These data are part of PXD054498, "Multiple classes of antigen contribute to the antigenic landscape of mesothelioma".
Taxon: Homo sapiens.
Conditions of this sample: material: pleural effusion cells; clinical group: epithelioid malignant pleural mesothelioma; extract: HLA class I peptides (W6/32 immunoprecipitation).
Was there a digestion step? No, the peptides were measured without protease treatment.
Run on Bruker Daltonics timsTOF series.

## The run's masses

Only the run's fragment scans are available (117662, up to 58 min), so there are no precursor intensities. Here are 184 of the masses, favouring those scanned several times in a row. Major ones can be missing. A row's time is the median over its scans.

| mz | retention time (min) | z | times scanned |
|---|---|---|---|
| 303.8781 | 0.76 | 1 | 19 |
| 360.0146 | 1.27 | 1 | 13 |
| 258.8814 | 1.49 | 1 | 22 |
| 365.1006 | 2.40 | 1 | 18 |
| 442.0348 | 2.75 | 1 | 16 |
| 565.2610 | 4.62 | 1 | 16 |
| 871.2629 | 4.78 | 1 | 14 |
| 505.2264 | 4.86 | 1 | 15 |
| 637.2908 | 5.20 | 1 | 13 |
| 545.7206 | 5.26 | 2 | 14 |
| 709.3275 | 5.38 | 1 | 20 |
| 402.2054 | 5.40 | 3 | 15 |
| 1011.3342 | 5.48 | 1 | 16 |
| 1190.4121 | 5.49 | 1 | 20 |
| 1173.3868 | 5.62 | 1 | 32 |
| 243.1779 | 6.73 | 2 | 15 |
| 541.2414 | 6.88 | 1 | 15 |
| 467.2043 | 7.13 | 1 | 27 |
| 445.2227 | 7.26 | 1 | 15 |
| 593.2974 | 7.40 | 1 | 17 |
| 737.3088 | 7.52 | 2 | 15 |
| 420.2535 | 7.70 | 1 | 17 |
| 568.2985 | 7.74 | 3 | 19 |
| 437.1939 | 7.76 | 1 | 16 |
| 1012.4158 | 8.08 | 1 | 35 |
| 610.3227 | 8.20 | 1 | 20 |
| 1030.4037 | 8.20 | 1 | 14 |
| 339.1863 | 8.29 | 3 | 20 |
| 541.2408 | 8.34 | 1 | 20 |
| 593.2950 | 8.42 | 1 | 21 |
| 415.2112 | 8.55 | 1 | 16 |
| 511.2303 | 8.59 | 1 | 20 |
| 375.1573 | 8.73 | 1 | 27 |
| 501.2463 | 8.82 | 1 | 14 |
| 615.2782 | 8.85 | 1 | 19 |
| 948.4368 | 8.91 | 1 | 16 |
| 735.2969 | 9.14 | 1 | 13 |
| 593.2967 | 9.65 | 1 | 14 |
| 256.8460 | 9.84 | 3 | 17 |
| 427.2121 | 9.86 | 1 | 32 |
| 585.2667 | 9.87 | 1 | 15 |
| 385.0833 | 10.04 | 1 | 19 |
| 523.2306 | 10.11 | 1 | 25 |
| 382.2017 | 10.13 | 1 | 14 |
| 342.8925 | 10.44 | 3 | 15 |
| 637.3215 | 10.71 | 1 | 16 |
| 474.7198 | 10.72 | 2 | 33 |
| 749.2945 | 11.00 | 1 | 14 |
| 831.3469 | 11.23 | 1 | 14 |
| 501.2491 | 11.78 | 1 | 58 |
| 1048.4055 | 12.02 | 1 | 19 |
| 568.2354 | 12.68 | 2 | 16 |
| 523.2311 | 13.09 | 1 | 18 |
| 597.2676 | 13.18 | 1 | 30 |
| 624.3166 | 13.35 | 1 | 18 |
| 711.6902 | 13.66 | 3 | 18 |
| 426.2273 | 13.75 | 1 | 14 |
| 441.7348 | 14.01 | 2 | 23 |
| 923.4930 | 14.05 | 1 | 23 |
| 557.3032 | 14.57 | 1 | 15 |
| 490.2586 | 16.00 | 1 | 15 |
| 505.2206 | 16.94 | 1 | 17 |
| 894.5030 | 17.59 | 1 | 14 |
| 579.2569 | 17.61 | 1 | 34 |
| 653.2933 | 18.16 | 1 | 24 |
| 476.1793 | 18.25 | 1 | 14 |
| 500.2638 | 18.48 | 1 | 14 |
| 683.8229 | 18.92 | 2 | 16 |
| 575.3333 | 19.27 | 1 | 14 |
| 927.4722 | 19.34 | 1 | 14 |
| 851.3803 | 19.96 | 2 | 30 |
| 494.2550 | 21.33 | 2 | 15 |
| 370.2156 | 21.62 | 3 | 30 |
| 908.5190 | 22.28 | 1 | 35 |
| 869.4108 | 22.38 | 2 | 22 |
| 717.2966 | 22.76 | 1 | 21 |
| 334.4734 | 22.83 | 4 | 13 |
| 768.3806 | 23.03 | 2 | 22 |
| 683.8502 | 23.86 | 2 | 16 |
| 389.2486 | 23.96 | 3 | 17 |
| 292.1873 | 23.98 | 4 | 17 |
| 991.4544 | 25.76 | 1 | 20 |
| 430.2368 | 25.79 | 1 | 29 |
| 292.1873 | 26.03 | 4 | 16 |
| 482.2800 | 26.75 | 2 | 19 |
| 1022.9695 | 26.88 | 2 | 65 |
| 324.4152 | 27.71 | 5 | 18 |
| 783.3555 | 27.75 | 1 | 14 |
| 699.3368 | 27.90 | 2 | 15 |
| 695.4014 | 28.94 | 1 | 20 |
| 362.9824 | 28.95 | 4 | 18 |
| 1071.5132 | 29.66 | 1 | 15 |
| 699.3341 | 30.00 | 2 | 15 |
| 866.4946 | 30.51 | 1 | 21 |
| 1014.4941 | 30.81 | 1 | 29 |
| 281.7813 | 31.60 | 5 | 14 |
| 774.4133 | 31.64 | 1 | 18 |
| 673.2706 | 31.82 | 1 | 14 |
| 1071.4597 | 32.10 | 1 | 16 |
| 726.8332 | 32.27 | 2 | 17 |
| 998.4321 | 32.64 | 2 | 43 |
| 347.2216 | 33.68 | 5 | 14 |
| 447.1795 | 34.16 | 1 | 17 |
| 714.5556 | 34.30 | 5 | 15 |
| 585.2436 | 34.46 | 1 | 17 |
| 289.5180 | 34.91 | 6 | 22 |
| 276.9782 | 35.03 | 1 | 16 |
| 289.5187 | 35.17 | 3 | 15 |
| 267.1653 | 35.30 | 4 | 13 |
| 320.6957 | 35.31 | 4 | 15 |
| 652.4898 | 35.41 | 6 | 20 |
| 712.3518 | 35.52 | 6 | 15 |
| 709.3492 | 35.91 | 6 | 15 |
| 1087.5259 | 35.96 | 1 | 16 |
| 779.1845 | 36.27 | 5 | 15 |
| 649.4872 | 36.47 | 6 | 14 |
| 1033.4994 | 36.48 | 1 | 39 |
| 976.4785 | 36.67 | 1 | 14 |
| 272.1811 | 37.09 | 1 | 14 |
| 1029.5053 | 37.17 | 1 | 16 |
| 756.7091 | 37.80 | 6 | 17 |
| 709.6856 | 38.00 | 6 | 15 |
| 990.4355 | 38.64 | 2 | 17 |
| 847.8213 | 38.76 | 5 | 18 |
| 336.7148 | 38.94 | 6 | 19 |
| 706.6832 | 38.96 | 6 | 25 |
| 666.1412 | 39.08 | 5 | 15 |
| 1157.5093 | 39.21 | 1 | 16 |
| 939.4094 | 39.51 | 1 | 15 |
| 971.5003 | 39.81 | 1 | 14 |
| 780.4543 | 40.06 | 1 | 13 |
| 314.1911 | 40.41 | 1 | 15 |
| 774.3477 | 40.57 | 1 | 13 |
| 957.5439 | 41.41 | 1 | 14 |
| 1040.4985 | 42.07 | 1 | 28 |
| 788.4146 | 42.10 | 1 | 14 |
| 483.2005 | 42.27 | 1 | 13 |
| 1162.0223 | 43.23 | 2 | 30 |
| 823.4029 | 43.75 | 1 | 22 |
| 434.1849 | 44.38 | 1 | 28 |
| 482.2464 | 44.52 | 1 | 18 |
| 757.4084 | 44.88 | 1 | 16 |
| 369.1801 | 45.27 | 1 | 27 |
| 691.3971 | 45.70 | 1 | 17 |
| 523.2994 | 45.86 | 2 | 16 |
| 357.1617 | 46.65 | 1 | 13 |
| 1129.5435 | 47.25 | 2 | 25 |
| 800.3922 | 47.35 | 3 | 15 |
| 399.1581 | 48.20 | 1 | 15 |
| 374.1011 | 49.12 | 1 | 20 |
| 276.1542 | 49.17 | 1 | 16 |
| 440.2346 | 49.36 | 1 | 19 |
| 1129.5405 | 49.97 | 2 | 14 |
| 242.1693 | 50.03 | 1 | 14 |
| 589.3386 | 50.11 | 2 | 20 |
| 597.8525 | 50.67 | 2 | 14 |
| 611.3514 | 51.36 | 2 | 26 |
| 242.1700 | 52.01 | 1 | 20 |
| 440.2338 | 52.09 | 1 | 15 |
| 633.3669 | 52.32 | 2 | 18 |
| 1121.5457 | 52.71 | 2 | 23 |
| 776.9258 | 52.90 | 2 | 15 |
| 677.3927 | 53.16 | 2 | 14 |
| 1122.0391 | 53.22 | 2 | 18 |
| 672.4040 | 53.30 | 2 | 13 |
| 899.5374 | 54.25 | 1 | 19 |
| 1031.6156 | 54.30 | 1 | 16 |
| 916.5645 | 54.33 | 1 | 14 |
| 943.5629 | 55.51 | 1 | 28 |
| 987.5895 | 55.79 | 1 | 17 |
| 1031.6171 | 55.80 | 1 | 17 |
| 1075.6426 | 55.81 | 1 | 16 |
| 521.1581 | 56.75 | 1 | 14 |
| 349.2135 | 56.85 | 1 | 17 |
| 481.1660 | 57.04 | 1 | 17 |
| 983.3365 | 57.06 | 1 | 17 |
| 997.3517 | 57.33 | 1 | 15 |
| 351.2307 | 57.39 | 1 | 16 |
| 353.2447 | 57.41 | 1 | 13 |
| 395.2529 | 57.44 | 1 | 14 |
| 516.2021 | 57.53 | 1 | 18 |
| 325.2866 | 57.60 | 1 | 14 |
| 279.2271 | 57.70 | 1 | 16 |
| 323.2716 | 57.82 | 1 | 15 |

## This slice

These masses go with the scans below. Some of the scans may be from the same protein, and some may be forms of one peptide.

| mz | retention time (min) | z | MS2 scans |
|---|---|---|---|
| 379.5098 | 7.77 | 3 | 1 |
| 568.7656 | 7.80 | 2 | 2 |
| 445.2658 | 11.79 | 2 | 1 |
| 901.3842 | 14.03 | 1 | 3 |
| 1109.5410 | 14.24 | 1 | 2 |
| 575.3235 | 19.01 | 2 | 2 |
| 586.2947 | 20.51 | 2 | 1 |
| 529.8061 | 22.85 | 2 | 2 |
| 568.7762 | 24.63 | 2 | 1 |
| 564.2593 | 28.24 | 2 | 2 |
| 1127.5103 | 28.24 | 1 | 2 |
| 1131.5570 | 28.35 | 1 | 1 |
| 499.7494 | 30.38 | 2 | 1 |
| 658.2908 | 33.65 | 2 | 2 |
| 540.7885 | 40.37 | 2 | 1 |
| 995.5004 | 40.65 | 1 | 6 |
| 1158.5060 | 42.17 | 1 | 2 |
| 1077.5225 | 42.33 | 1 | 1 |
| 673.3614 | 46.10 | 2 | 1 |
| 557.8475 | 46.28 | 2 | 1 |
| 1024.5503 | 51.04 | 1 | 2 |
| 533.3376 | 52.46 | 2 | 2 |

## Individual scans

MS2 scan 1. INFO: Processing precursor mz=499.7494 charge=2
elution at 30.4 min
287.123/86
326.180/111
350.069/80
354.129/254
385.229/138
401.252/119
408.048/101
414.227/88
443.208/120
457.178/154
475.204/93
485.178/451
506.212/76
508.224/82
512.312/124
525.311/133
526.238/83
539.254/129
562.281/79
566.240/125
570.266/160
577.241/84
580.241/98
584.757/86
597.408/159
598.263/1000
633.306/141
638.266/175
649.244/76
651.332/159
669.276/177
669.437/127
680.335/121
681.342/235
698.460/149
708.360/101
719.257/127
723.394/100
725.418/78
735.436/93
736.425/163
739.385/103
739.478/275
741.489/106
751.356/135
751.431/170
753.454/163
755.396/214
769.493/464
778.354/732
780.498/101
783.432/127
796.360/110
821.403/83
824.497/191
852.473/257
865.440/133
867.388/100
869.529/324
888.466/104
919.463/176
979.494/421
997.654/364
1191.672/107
Shortlist:
* SEHMLPTAL: high, 99%
Annotated peaks: 401.252 is y4; 354.129 is b3; 485.178 is b4; 598.263 is b5; 796.360 is b7; 867.388 is b8; 580.241 is b5-H2O; 778.354 is b7-H2O; 457.178 is a4; 570.266 is a5

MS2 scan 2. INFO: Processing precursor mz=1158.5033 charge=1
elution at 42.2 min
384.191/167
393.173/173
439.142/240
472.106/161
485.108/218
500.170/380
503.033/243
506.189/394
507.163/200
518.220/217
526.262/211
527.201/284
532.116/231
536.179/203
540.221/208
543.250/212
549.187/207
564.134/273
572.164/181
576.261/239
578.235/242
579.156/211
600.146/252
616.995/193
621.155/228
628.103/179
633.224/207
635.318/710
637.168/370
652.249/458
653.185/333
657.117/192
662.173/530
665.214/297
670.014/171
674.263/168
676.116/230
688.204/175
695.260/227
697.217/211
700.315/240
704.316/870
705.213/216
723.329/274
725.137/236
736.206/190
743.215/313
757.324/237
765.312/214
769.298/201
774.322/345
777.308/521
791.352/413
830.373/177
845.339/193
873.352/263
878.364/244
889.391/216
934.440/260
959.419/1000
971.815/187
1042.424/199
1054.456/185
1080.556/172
Shortlist:
* VVDENFSWY: fairly high, 90%
Annotated peaks: 845.339 is y6; 704.316 is b6; 791.352 is b7; 1042.424 is y8-NH3; 540.221 is b5-NH3; 774.322 is b7-NH3; 959.419 is b8-H2O

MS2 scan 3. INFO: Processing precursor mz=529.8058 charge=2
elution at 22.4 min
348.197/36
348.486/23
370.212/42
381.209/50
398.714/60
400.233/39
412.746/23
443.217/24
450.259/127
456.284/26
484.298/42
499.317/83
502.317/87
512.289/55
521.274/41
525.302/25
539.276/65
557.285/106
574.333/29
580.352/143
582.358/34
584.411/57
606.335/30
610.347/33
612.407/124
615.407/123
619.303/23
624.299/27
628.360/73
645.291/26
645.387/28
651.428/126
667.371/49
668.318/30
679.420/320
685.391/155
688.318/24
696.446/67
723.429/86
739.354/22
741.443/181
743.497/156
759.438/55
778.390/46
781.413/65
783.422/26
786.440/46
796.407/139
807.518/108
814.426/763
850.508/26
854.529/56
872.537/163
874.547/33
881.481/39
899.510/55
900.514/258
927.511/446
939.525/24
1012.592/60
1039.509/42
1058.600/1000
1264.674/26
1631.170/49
Shortlist:
* GEEKLKEIL: high, 99%
Annotated peaks: 502.317 is y4; 615.407 is y5; 743.497 is y6; 872.537 is y7; 557.285 is b5; 685.391 is b6; 814.426 is b7; 927.511 is b8; 484.298 is y4-H2O; 854.529 is y7-H2O; 539.276 is b5-H2O; 667.371 is b6-H2O; 796.407 is b7-H2O; 398.714 is b7-H2O²⁺; 786.440 is a7; 899.510 is a8; 1058.600 is precursor; 499.317 is int(EKLK)

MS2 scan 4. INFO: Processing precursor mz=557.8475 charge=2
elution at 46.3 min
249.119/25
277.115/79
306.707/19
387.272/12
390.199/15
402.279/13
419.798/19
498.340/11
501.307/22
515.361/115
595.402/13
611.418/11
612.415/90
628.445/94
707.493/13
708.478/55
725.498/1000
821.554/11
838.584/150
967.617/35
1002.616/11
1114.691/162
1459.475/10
Shortlist:
* FEIPIKVRL: high, 99%
Annotated peaks: 387.272 is y3; 515.361 is y4; 628.445 is y5; 725.498 is y6; 838.584 is y7; 419.798 is y7²⁺; 967.617 is y8; 277.115 is b2; 390.199 is b3; 498.340 is y4-NH3; 611.418 is y5-NH3; 708.478 is y6-NH3; 821.554 is y7-NH3; 249.119 is a2; 1114.691 is precursor

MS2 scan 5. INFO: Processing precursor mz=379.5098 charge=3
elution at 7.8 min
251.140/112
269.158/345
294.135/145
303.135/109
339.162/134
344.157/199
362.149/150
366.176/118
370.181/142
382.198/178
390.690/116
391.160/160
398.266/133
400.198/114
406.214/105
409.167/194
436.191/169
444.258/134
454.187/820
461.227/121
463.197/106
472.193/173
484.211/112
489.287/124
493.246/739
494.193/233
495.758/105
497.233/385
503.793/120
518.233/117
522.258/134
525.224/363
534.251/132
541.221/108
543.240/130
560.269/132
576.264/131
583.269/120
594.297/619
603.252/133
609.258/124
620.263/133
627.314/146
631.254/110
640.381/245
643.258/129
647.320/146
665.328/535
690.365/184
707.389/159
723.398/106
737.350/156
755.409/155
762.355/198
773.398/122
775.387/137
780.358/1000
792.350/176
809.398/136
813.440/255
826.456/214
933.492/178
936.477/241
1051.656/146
Shortlist:
* QEVDATSHHL: high, 99%
Annotated peaks: 269.158 is y2; 406.214 is y3; 493.246 is y4; 594.297 is y5; 665.328 is y6; 780.358 is y7; 390.690 is y7²⁺; 472.193 is b4; 543.240 is b5; 647.320 is y6-H2O; 762.355 is y7-H2O; 339.162 is b3-H2O; 454.187 is b4-H2O; 525.224 is b5-H2O; 362.149 is int(SHH); 463.197 is int(TSHH)

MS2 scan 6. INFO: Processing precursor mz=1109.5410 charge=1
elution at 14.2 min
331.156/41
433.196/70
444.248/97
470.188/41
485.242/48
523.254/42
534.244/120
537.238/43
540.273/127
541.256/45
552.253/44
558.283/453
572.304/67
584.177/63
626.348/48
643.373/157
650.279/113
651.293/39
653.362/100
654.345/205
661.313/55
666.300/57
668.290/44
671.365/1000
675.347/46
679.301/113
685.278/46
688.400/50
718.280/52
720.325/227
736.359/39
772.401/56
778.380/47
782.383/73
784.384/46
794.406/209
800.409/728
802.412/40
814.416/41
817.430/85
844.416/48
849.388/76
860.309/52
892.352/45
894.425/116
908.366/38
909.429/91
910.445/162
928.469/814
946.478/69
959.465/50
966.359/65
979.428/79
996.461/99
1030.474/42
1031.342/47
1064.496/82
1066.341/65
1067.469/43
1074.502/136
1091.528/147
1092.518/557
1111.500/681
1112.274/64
Shortlist:
* LSDKNIEQY: high, 99%
Annotated peaks: 552.253 is y4; 666.300 is y5; 794.406 is y6; 909.429 is y7; 996.461 is y8; 444.248 is b4; 558.283 is b5; 671.365 is b6; 800.409 is b7; 928.469 is b8; 534.244 is y4-H2O; 979.428 is y8-NH3; 540.273 is b5-H2O; 541.256 is b5-NH3; 653.362 is b6-H2O; 654.345 is b6-NH3; 782.383 is b7-H2O; 910.445 is b8-H2O; 643.373 is a6; 1091.528 is precursor-H2O; 1092.518 is precursor-NH3; 331.156 is int(SDK)

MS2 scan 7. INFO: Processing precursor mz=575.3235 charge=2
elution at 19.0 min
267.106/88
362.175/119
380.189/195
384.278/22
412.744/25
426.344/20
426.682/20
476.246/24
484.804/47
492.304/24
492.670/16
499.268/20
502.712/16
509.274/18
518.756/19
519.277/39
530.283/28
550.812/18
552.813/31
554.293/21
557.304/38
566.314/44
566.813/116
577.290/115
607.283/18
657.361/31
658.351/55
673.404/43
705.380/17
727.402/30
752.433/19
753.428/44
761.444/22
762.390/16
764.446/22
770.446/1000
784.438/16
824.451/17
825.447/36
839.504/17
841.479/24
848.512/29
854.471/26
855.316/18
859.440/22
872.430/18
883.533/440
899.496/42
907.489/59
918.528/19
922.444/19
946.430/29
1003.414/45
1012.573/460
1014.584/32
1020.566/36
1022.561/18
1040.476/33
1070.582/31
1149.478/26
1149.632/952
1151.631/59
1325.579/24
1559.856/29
Shortlist: unknown

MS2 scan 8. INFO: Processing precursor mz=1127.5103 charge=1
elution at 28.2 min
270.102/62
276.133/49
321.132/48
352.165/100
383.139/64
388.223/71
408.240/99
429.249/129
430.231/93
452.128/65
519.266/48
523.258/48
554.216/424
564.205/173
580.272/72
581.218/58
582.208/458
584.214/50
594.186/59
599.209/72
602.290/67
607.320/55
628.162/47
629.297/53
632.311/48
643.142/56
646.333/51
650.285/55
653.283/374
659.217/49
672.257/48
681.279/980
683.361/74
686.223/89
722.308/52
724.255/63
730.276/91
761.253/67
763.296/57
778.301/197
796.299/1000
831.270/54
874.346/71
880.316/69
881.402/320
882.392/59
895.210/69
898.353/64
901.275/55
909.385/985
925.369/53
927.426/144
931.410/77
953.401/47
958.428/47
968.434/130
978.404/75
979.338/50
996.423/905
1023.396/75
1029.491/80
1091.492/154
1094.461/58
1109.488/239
Shortlist:
* AEEDHVDLSL: high, 99%
Annotated peaks: 683.361 is y6; 927.426 is y8; 582.208 is b5; 681.279 is b6; 796.299 is b7; 909.385 is b8; 996.423 is b9; 564.205 is b5-H2O; 778.301 is b7-H2O; 978.404 is b9-H2O; 554.216 is a5; 653.283 is a6; 1109.488 is precursor-H2O

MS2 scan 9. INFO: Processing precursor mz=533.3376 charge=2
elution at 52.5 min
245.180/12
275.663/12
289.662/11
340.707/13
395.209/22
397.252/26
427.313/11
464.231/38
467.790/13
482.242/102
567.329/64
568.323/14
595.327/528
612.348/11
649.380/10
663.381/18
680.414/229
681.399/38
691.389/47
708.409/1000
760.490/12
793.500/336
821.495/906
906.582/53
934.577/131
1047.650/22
Shortlist:
* RTHSLLLLL: high, 99%
Annotated peaks: 245.180 is y2; 395.209 is b3; 482.242 is b4; 595.327 is b5; 708.409 is b6; 821.495 is b7; 934.577 is b8; 467.790 is b8²⁺; 464.231 is b4-H2O; 691.389 is b6-NH3; 567.329 is a5; 680.414 is a6; 793.500 is a7; 906.582 is a8; 568.323 is a5+i

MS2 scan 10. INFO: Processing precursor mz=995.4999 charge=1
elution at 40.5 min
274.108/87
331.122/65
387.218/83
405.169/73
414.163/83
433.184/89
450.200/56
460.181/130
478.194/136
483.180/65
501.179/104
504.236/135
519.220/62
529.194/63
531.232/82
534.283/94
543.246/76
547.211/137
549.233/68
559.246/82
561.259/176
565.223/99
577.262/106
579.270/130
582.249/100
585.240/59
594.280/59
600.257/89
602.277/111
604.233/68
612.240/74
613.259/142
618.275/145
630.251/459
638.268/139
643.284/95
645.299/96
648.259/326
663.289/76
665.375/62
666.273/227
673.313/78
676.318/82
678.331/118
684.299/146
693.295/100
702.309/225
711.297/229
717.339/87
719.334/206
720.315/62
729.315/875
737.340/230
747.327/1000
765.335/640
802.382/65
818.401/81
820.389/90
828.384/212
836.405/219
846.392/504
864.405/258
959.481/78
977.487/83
Shortlist:
* GEGSFSTVVL: high, 99%
Annotated peaks: 665.375 is y6; 331.122 is b4; 478.194 is b5; 565.223 is b6; 666.273 is b7; 765.335 is b8; 864.405 is b9; 460.181 is b5-H2O; 547.211 is b6-H2O; 648.259 is b7-H2O; 747.327 is b8-H2O; 846.392 is b9-H2O; 450.200 is a5; 638.268 is a7; 737.340 is a8; 836.405 is a9; 977.487 is precursor-H2O; 387.218 is int(STVV)

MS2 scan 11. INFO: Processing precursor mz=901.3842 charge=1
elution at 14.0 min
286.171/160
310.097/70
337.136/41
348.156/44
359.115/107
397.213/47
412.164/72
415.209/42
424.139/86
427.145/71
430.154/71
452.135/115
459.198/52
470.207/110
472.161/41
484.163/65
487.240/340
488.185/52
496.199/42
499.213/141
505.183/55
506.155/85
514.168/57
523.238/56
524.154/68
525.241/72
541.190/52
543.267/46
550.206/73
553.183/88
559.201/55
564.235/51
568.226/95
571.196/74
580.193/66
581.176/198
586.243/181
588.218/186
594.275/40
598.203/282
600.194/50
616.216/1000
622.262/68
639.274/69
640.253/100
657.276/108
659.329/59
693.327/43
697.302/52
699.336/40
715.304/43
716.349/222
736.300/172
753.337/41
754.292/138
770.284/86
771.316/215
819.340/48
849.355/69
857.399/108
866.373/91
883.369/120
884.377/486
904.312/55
Shortlist:
* GEGDQEPGL: high, 99%
Annotated peaks: 286.171 is y3; 415.209 is y4; 543.267 is y5; 715.304 is y7; 359.115 is b4; 616.216 is b6; 770.284 is b8; 397.213 is y4-H2O; 525.241 is y5-H2O; 697.302 is y7-H2O; 598.203 is b6-H2O; 588.218 is a6; 883.369 is precursor-H2O; 430.154 is int(EGDQ)

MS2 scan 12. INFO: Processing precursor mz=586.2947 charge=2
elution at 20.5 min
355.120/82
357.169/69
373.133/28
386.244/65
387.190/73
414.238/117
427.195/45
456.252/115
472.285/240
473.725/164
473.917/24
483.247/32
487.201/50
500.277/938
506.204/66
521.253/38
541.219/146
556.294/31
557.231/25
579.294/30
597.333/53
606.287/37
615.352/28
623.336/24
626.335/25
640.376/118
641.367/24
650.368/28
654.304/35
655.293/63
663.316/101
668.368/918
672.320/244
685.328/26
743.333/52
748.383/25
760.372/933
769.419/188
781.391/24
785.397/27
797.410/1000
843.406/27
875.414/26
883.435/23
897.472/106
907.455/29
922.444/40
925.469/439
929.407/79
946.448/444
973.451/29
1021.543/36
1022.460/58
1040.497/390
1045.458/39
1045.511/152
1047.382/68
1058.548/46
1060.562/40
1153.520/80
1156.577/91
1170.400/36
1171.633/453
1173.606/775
Shortlist:
* RETLPAEQDL: high, 99%
Annotated peaks: 672.320 is y6; 785.397 is y7; 387.190 is b3; 500.277 is b4; 597.333 is b5; 668.368 is b6; 797.410 is b7; 925.469 is b8; 1040.497 is b9; 357.169 is y3-H2O; 487.201 is y4-NH3; 654.304 is y6-H2O; 655.293 is y6-NH3; 483.247 is b4-NH3; 650.368 is b6-H2O; 907.455 is b8-H2O; 472.285 is a4; 640.376 is a6; 769.419 is a7; 897.472 is a8; 355.120 is int(EQD-H2O); 373.133 is int(EQD); 541.219 is int(PAEQD)

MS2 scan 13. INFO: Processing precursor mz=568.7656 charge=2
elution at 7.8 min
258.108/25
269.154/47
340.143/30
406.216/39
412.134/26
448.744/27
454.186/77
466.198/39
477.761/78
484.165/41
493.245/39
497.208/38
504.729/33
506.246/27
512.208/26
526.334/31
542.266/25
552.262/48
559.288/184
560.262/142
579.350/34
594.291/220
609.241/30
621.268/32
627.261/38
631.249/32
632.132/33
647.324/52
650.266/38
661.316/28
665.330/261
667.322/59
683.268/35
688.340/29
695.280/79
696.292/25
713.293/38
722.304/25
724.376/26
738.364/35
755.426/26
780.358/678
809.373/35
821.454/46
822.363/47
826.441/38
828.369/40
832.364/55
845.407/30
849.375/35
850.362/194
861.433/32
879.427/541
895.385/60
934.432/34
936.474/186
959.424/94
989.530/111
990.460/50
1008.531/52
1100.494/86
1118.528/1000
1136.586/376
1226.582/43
Same neutral mass as scan 5, in a different charge state and at about the same time. Shared peaks include that scan's y2, y3, y4, y5, y6 and y7.
Shortlist:
* QEVDATSHHL: high, 99%
Annotated peaks: 269.154 is y2; 406.216 is y3; 493.245 is y4; 594.291 is y5; 665.330 is y6; 780.358 is y7; 879.427 is y8; 504.729 is y9²⁺; 258.108 is b2; 647.324 is y6-H2O; 861.433 is y8-H2O; 990.460 is y9-H2O; 340.143 is b3-NH3; 454.186 is b4-H2O; 627.261 is b6-NH3; 713.293 is b7-H2O; 850.362 is b8-H2O; 560.262 is precursor-NH3²⁺

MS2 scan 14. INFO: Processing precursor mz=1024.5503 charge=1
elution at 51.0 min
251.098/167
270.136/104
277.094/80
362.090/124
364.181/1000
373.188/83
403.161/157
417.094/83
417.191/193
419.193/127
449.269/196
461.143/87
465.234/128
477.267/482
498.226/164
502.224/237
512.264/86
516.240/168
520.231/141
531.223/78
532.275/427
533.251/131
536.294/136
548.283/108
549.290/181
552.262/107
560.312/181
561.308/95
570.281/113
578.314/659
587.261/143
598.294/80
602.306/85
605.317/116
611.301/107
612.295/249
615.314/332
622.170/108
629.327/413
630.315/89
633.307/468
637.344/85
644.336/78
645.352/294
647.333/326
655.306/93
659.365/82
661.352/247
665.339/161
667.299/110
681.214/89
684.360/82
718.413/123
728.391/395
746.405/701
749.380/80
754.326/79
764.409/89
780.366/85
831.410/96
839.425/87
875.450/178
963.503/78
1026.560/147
Shortlist:
* SYLITSVEL: high, 99%
Annotated peaks: 548.283 is y5; 251.098 is b2; 364.181 is b3; 477.267 is b4; 578.314 is b5; 665.339 is b6; 764.409 is b7; 647.333 is b6-H2O; 746.405 is b7-H2O; 875.450 is b8-H2O; 449.269 is a4; 637.344 is a6; 417.191 is int(TSVE)

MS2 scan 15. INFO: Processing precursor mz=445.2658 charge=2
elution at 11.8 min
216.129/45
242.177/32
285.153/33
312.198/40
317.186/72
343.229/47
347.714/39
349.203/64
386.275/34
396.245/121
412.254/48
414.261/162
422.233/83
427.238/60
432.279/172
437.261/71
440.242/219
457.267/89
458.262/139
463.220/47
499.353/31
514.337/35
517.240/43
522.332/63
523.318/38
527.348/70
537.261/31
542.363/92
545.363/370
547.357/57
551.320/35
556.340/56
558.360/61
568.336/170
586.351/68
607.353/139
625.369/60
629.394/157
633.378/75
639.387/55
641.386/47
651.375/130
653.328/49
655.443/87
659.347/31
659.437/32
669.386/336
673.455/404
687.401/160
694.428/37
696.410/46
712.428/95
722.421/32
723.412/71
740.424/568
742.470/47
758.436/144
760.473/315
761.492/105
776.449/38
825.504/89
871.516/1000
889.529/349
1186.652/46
Shortlist:
* ESKLKTAL: high, 99%
Annotated peaks: 432.279 is y4; 545.363 is y5; 673.455 is y6; 458.262 is b4; 586.351 is b5; 687.401 is b6; 758.436 is b7; 527.348 is y5-H2O; 655.443 is y6-H2O; 742.470 is y7-H2O; 440.242 is b4-H2O; 568.336 is b5-H2O; 669.386 is b6-H2O; 740.424 is b7-H2O; 558.360 is a5; 889.529 is precursor; 216.129 is int(SK); 343.229 is int(LKT)

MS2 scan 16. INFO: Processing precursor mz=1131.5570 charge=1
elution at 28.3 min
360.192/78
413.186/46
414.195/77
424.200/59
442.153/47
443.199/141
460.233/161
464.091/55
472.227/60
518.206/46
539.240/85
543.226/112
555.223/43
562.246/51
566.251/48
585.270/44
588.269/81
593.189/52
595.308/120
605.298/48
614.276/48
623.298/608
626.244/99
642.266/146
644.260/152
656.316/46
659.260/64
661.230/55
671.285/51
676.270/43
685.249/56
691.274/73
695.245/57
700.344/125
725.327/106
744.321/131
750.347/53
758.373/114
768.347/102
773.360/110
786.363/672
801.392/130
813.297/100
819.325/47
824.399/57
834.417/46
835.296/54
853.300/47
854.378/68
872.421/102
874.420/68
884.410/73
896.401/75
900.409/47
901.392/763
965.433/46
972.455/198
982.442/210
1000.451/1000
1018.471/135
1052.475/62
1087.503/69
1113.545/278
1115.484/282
Shortlist:
* KETTYYDVL: high, 99%
Annotated peaks: 773.360 is y6; 874.420 is y7; 460.233 is b4; 623.298 is b5; 786.363 is b6; 901.392 is b7; 1000.451 is b8; 443.199 is b4-NH3; 605.298 is b5-H2O; 768.347 is b6-H2O; 982.442 is b8-H2O; 595.308 is a5; 758.373 is a6; 972.455 is a8; 1113.545 is precursor-H2O; 442.153 is int(YYD)

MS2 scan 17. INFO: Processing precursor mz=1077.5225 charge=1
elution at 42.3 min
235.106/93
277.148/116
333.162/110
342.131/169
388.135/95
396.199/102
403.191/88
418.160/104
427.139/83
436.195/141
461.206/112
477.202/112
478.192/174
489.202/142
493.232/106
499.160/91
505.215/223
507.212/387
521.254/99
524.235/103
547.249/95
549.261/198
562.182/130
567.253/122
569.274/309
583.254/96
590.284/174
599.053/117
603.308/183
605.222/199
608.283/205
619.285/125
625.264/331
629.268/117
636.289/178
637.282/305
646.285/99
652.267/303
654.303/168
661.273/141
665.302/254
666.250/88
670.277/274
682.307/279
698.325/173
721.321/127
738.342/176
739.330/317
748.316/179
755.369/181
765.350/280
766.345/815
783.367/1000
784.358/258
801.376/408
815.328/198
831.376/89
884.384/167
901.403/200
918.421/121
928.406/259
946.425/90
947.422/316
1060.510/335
Shortlist:
* IYFSGNTYL: high, 98%
Annotated peaks: 396.199 is y3; 567.253 is y5; 654.303 is y6; 801.376 is y7; 277.148 is b2; 682.307 is b6; 783.367 is b7; 946.425 is b8; 549.261 is y5-H2O; 636.289 is y6-H2O; 637.282 is y6-NH3; 784.358 is y7-NH3; 947.422 is y8-NH3; 493.232 is b4-H2O; 665.302 is b6-NH3; 765.350 is b7-H2O; 766.345 is b7-NH3; 928.406 is b8-H2O; 755.369 is a7; 918.421 is a8; 1060.510 is precursor-NH3; 235.106 is int(FS)

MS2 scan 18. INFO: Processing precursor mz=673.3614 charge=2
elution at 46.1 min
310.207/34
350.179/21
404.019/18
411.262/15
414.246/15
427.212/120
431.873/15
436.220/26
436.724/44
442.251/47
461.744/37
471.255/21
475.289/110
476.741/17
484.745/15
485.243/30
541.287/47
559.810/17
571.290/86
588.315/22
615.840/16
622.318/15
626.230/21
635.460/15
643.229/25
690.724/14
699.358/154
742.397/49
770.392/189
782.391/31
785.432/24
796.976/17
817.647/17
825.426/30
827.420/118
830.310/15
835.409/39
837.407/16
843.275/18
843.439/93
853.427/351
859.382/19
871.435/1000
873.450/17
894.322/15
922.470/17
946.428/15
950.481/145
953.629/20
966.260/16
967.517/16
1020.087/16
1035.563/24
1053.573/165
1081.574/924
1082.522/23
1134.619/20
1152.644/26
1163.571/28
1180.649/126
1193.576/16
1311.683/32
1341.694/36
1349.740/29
Shortlist:
* RVWEQATPLVF: high, 99%
Annotated peaks: 475.289 is y4; 442.251 is b3; 571.290 is b4; 699.358 is b5; 350.179 is b5²⁺; 770.392 is b6; 871.435 is b7; 436.220 is b7²⁺; 484.745 is b8²⁺; 1081.574 is b9; 541.287 is b9²⁺; 1180.649 is b10; 853.427 is b7-H2O; 427.212 is b7-H2O²⁺; 950.481 is b8-H2O; 742.397 is a6; 843.439 is a7; 1053.573 is a9; 1152.644 is a10; 310.207 is int(PLV); 411.262 is int(TPLV)

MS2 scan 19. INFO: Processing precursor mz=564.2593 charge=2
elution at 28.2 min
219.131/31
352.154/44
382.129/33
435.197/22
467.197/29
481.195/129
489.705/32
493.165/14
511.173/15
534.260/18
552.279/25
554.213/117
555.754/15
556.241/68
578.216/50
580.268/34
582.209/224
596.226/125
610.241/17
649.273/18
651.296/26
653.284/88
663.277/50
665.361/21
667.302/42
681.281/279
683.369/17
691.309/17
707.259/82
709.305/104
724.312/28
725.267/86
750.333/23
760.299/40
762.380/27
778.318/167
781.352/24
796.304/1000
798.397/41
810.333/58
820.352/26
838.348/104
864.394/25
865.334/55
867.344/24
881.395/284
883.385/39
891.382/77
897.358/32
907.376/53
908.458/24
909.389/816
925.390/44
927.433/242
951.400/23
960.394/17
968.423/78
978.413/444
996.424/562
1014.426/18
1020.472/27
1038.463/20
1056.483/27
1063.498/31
Same neutral mass as scan 8, in a different charge state and at about the same time. Recurring here: that scan's b5, b6, b7, b8, b9, y6 and y8.
Shortlist:
* AEEDHVDLSL: high, 99%
Annotated peaks: 219.131 is y2; 683.369 is y6; 798.397 is y7; 927.433 is y8; 1056.483 is y9; 582.209 is b5; 681.281 is b6; 796.304 is b7; 909.389 is b8; 996.424 is b9; 665.361 is y6-H2O; 1038.463 is y9-H2O; 663.277 is b6-H2O; 891.382 is b8-H2O; 978.413 is b9-H2O; 489.705 is b9-H2O²⁺; 554.213 is a5; 653.284 is a6; 881.395 is a8; 968.423 is a9; 555.754 is precursor-NH3²⁺; 352.154 is int(DHV); 382.129 is int(EDH); 481.195 is int(EDHV); 511.173 is int(EEDH)

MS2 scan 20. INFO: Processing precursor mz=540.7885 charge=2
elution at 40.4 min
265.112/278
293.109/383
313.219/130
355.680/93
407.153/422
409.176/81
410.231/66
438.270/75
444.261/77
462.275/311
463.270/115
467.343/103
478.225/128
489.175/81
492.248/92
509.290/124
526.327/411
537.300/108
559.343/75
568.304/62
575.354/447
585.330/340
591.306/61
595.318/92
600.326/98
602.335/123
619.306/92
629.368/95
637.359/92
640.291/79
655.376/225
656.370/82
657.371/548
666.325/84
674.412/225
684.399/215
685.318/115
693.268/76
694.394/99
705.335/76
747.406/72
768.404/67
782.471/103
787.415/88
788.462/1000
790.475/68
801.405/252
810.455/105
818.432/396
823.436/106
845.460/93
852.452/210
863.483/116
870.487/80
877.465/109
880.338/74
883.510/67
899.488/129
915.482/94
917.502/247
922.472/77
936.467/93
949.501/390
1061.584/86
Shortlist:
* YENVIKAML: high, 99%
Annotated peaks: 462.275 is y4; 575.354 is y5; 674.412 is y6; 788.462 is y7; 917.502 is y8; 293.109 is b2; 407.153 is b3; 619.306 is b5; 747.406 is b6; 818.432 is b7; 444.261 is y4-H2O; 899.488 is y8-H2O; 801.405 is b7-NH3; 265.112 is a2; 591.306 is a5; 313.219 is int(IKA); 463.270 is y4+i

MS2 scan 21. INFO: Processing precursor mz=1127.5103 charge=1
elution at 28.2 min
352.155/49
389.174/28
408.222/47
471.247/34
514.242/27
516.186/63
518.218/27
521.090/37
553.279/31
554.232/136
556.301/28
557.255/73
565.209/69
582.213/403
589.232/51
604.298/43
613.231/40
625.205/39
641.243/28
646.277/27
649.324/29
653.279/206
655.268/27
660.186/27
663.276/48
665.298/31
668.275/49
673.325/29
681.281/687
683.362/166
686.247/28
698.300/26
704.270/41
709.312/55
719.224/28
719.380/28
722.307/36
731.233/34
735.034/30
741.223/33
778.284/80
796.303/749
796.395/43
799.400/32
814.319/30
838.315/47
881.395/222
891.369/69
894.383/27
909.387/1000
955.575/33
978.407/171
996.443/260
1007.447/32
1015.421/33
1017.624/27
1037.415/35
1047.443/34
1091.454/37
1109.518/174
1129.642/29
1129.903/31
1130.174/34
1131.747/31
The same precursor as scan 8 and at about the same time. The peaks in common include scan 8's b5, b6, b7, b8 and y6.
Shortlist:
* AEEDHVDLSL: high, 99%
Annotated peaks: 683.362 is y6; 582.213 is b5; 681.281 is b6; 796.303 is b7; 909.387 is b8; 663.276 is b6-H2O; 778.284 is b7-H2O; 891.369 is b8-H2O; 978.407 is b9-H2O; 653.279 is a6; 881.395 is a8; 1109.518 is precursor-H2O; 352.155 is int(DHV)

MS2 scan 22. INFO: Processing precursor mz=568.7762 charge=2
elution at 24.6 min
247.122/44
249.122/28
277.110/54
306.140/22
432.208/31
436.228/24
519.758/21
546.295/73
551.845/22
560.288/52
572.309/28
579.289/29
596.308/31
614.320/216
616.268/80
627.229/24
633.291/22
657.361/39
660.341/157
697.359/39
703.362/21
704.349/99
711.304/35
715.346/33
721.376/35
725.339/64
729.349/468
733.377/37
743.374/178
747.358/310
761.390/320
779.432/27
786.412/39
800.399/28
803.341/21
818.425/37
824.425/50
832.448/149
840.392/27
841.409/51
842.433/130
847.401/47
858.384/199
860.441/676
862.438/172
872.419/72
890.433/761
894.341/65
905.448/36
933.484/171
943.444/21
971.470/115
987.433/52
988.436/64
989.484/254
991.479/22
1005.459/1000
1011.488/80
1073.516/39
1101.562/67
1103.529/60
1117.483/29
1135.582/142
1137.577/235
Shortlist:
* FEIRNTEDL: high, 99%
Annotated peaks: 747.358 is y6; 860.441 is y7; 989.484 is y8; 546.295 is b4; 660.341 is b5; 761.390 is b6; 890.433 is b7; 1005.459 is b8; 729.349 is y6-H2O; 842.433 is y7-H2O; 971.470 is y8-H2O; 743.374 is b6-H2O; 872.419 is b7-H2O; 987.433 is b8-H2O; 988.436 is b8-NH3; 249.122 is a2; 862.438 is a7

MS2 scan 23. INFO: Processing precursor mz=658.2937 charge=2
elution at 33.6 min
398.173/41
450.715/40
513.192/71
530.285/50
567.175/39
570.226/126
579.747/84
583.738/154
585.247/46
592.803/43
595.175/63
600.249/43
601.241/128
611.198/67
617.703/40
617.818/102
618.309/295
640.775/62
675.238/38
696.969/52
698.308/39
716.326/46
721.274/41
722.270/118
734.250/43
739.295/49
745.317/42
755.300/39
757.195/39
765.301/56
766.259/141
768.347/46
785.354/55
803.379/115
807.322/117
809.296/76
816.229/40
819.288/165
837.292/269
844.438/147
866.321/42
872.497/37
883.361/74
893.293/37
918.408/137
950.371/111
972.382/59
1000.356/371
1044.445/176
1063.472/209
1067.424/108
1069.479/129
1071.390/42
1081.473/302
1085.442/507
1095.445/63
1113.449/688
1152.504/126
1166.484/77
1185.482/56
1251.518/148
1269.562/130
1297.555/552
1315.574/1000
Shortlist: unknown

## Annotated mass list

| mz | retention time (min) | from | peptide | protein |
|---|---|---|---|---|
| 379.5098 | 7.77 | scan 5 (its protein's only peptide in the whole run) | QEVDATSHHL | ADAMTS2 (rests on one peptide) |
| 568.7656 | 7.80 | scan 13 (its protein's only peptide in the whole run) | QEVDATSHHL | ADAMTS2 (rests on one peptide) |
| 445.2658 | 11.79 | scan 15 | ESKLKTAL | ACSL4 |
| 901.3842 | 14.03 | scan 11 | GEGDQEPGL | DNAJA1 |
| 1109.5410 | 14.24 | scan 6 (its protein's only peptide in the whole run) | LSDKNIEQY | FYTTD1 (rests on one peptide) |
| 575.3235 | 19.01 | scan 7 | unknown | - |
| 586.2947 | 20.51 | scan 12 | RETLPAEQDL | PSMA1 |
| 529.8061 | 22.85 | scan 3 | GEEKLKEIL | YARS1 |
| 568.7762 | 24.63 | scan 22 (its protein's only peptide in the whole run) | FEIRNTEDL | GMFB (rests on one peptide) |
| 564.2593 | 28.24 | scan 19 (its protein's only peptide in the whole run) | AEEDHVDLSL | CDKN1A (rests on one peptide) |
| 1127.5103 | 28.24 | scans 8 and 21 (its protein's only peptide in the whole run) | AEEDHVDLSL | CDKN1A (rests on one peptide) |
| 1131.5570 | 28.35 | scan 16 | KETTYYDVL | DNAJA1 |
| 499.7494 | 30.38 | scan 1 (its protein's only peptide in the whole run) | SEHMLPTAL | THAP2 (rests on one peptide) |
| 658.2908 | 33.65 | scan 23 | unknown | - |
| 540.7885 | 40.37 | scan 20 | YENVIKAML | YARS1 |
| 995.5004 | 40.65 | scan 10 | GEGSFSTVVL | PDPK1 (or a close relative) |
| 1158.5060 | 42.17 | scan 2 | VVDENFSWY | CP |
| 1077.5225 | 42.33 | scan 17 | IYFSGNTYL | CP |
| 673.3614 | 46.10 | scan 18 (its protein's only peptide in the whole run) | RVWEQATPLVF | MMP15 (rests on one peptide) |
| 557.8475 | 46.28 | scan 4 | FEIPIKVRL | ACSL4 |
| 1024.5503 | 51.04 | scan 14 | SYLITSVEL | ACSL4 |
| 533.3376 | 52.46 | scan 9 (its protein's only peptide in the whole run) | RTHSLLLLL | RNASE4 (rests on one peptide) |

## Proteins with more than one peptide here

- Scans 2 and 17: 2 peptides of Ceruloplasmin (CP, P00450). These scans cover residues 223-231 and 658-666 of its 1065 residues.
- Scans 3 and 20: 2 peptides of Tyrosine--tRNA ligase, cytoplasmic (YARS1, P54577). These scans cover residues 23-31 and 97-105 of its 528 residues.
- Scans 4, 14 and 15: 3 peptides of Long-chain-fatty-acid--CoA ligase 4 (ACSL4, O60488). These scans cover residues 199-207, 209-216 and 665-673 of its 711 residues.
- Scans 11 and 16: 2 peptides of DnaJ homolog subfamily A member 1 (DNAJA1, P31689). These scans cover residues 3-11 and 226-234 of its 397 residues.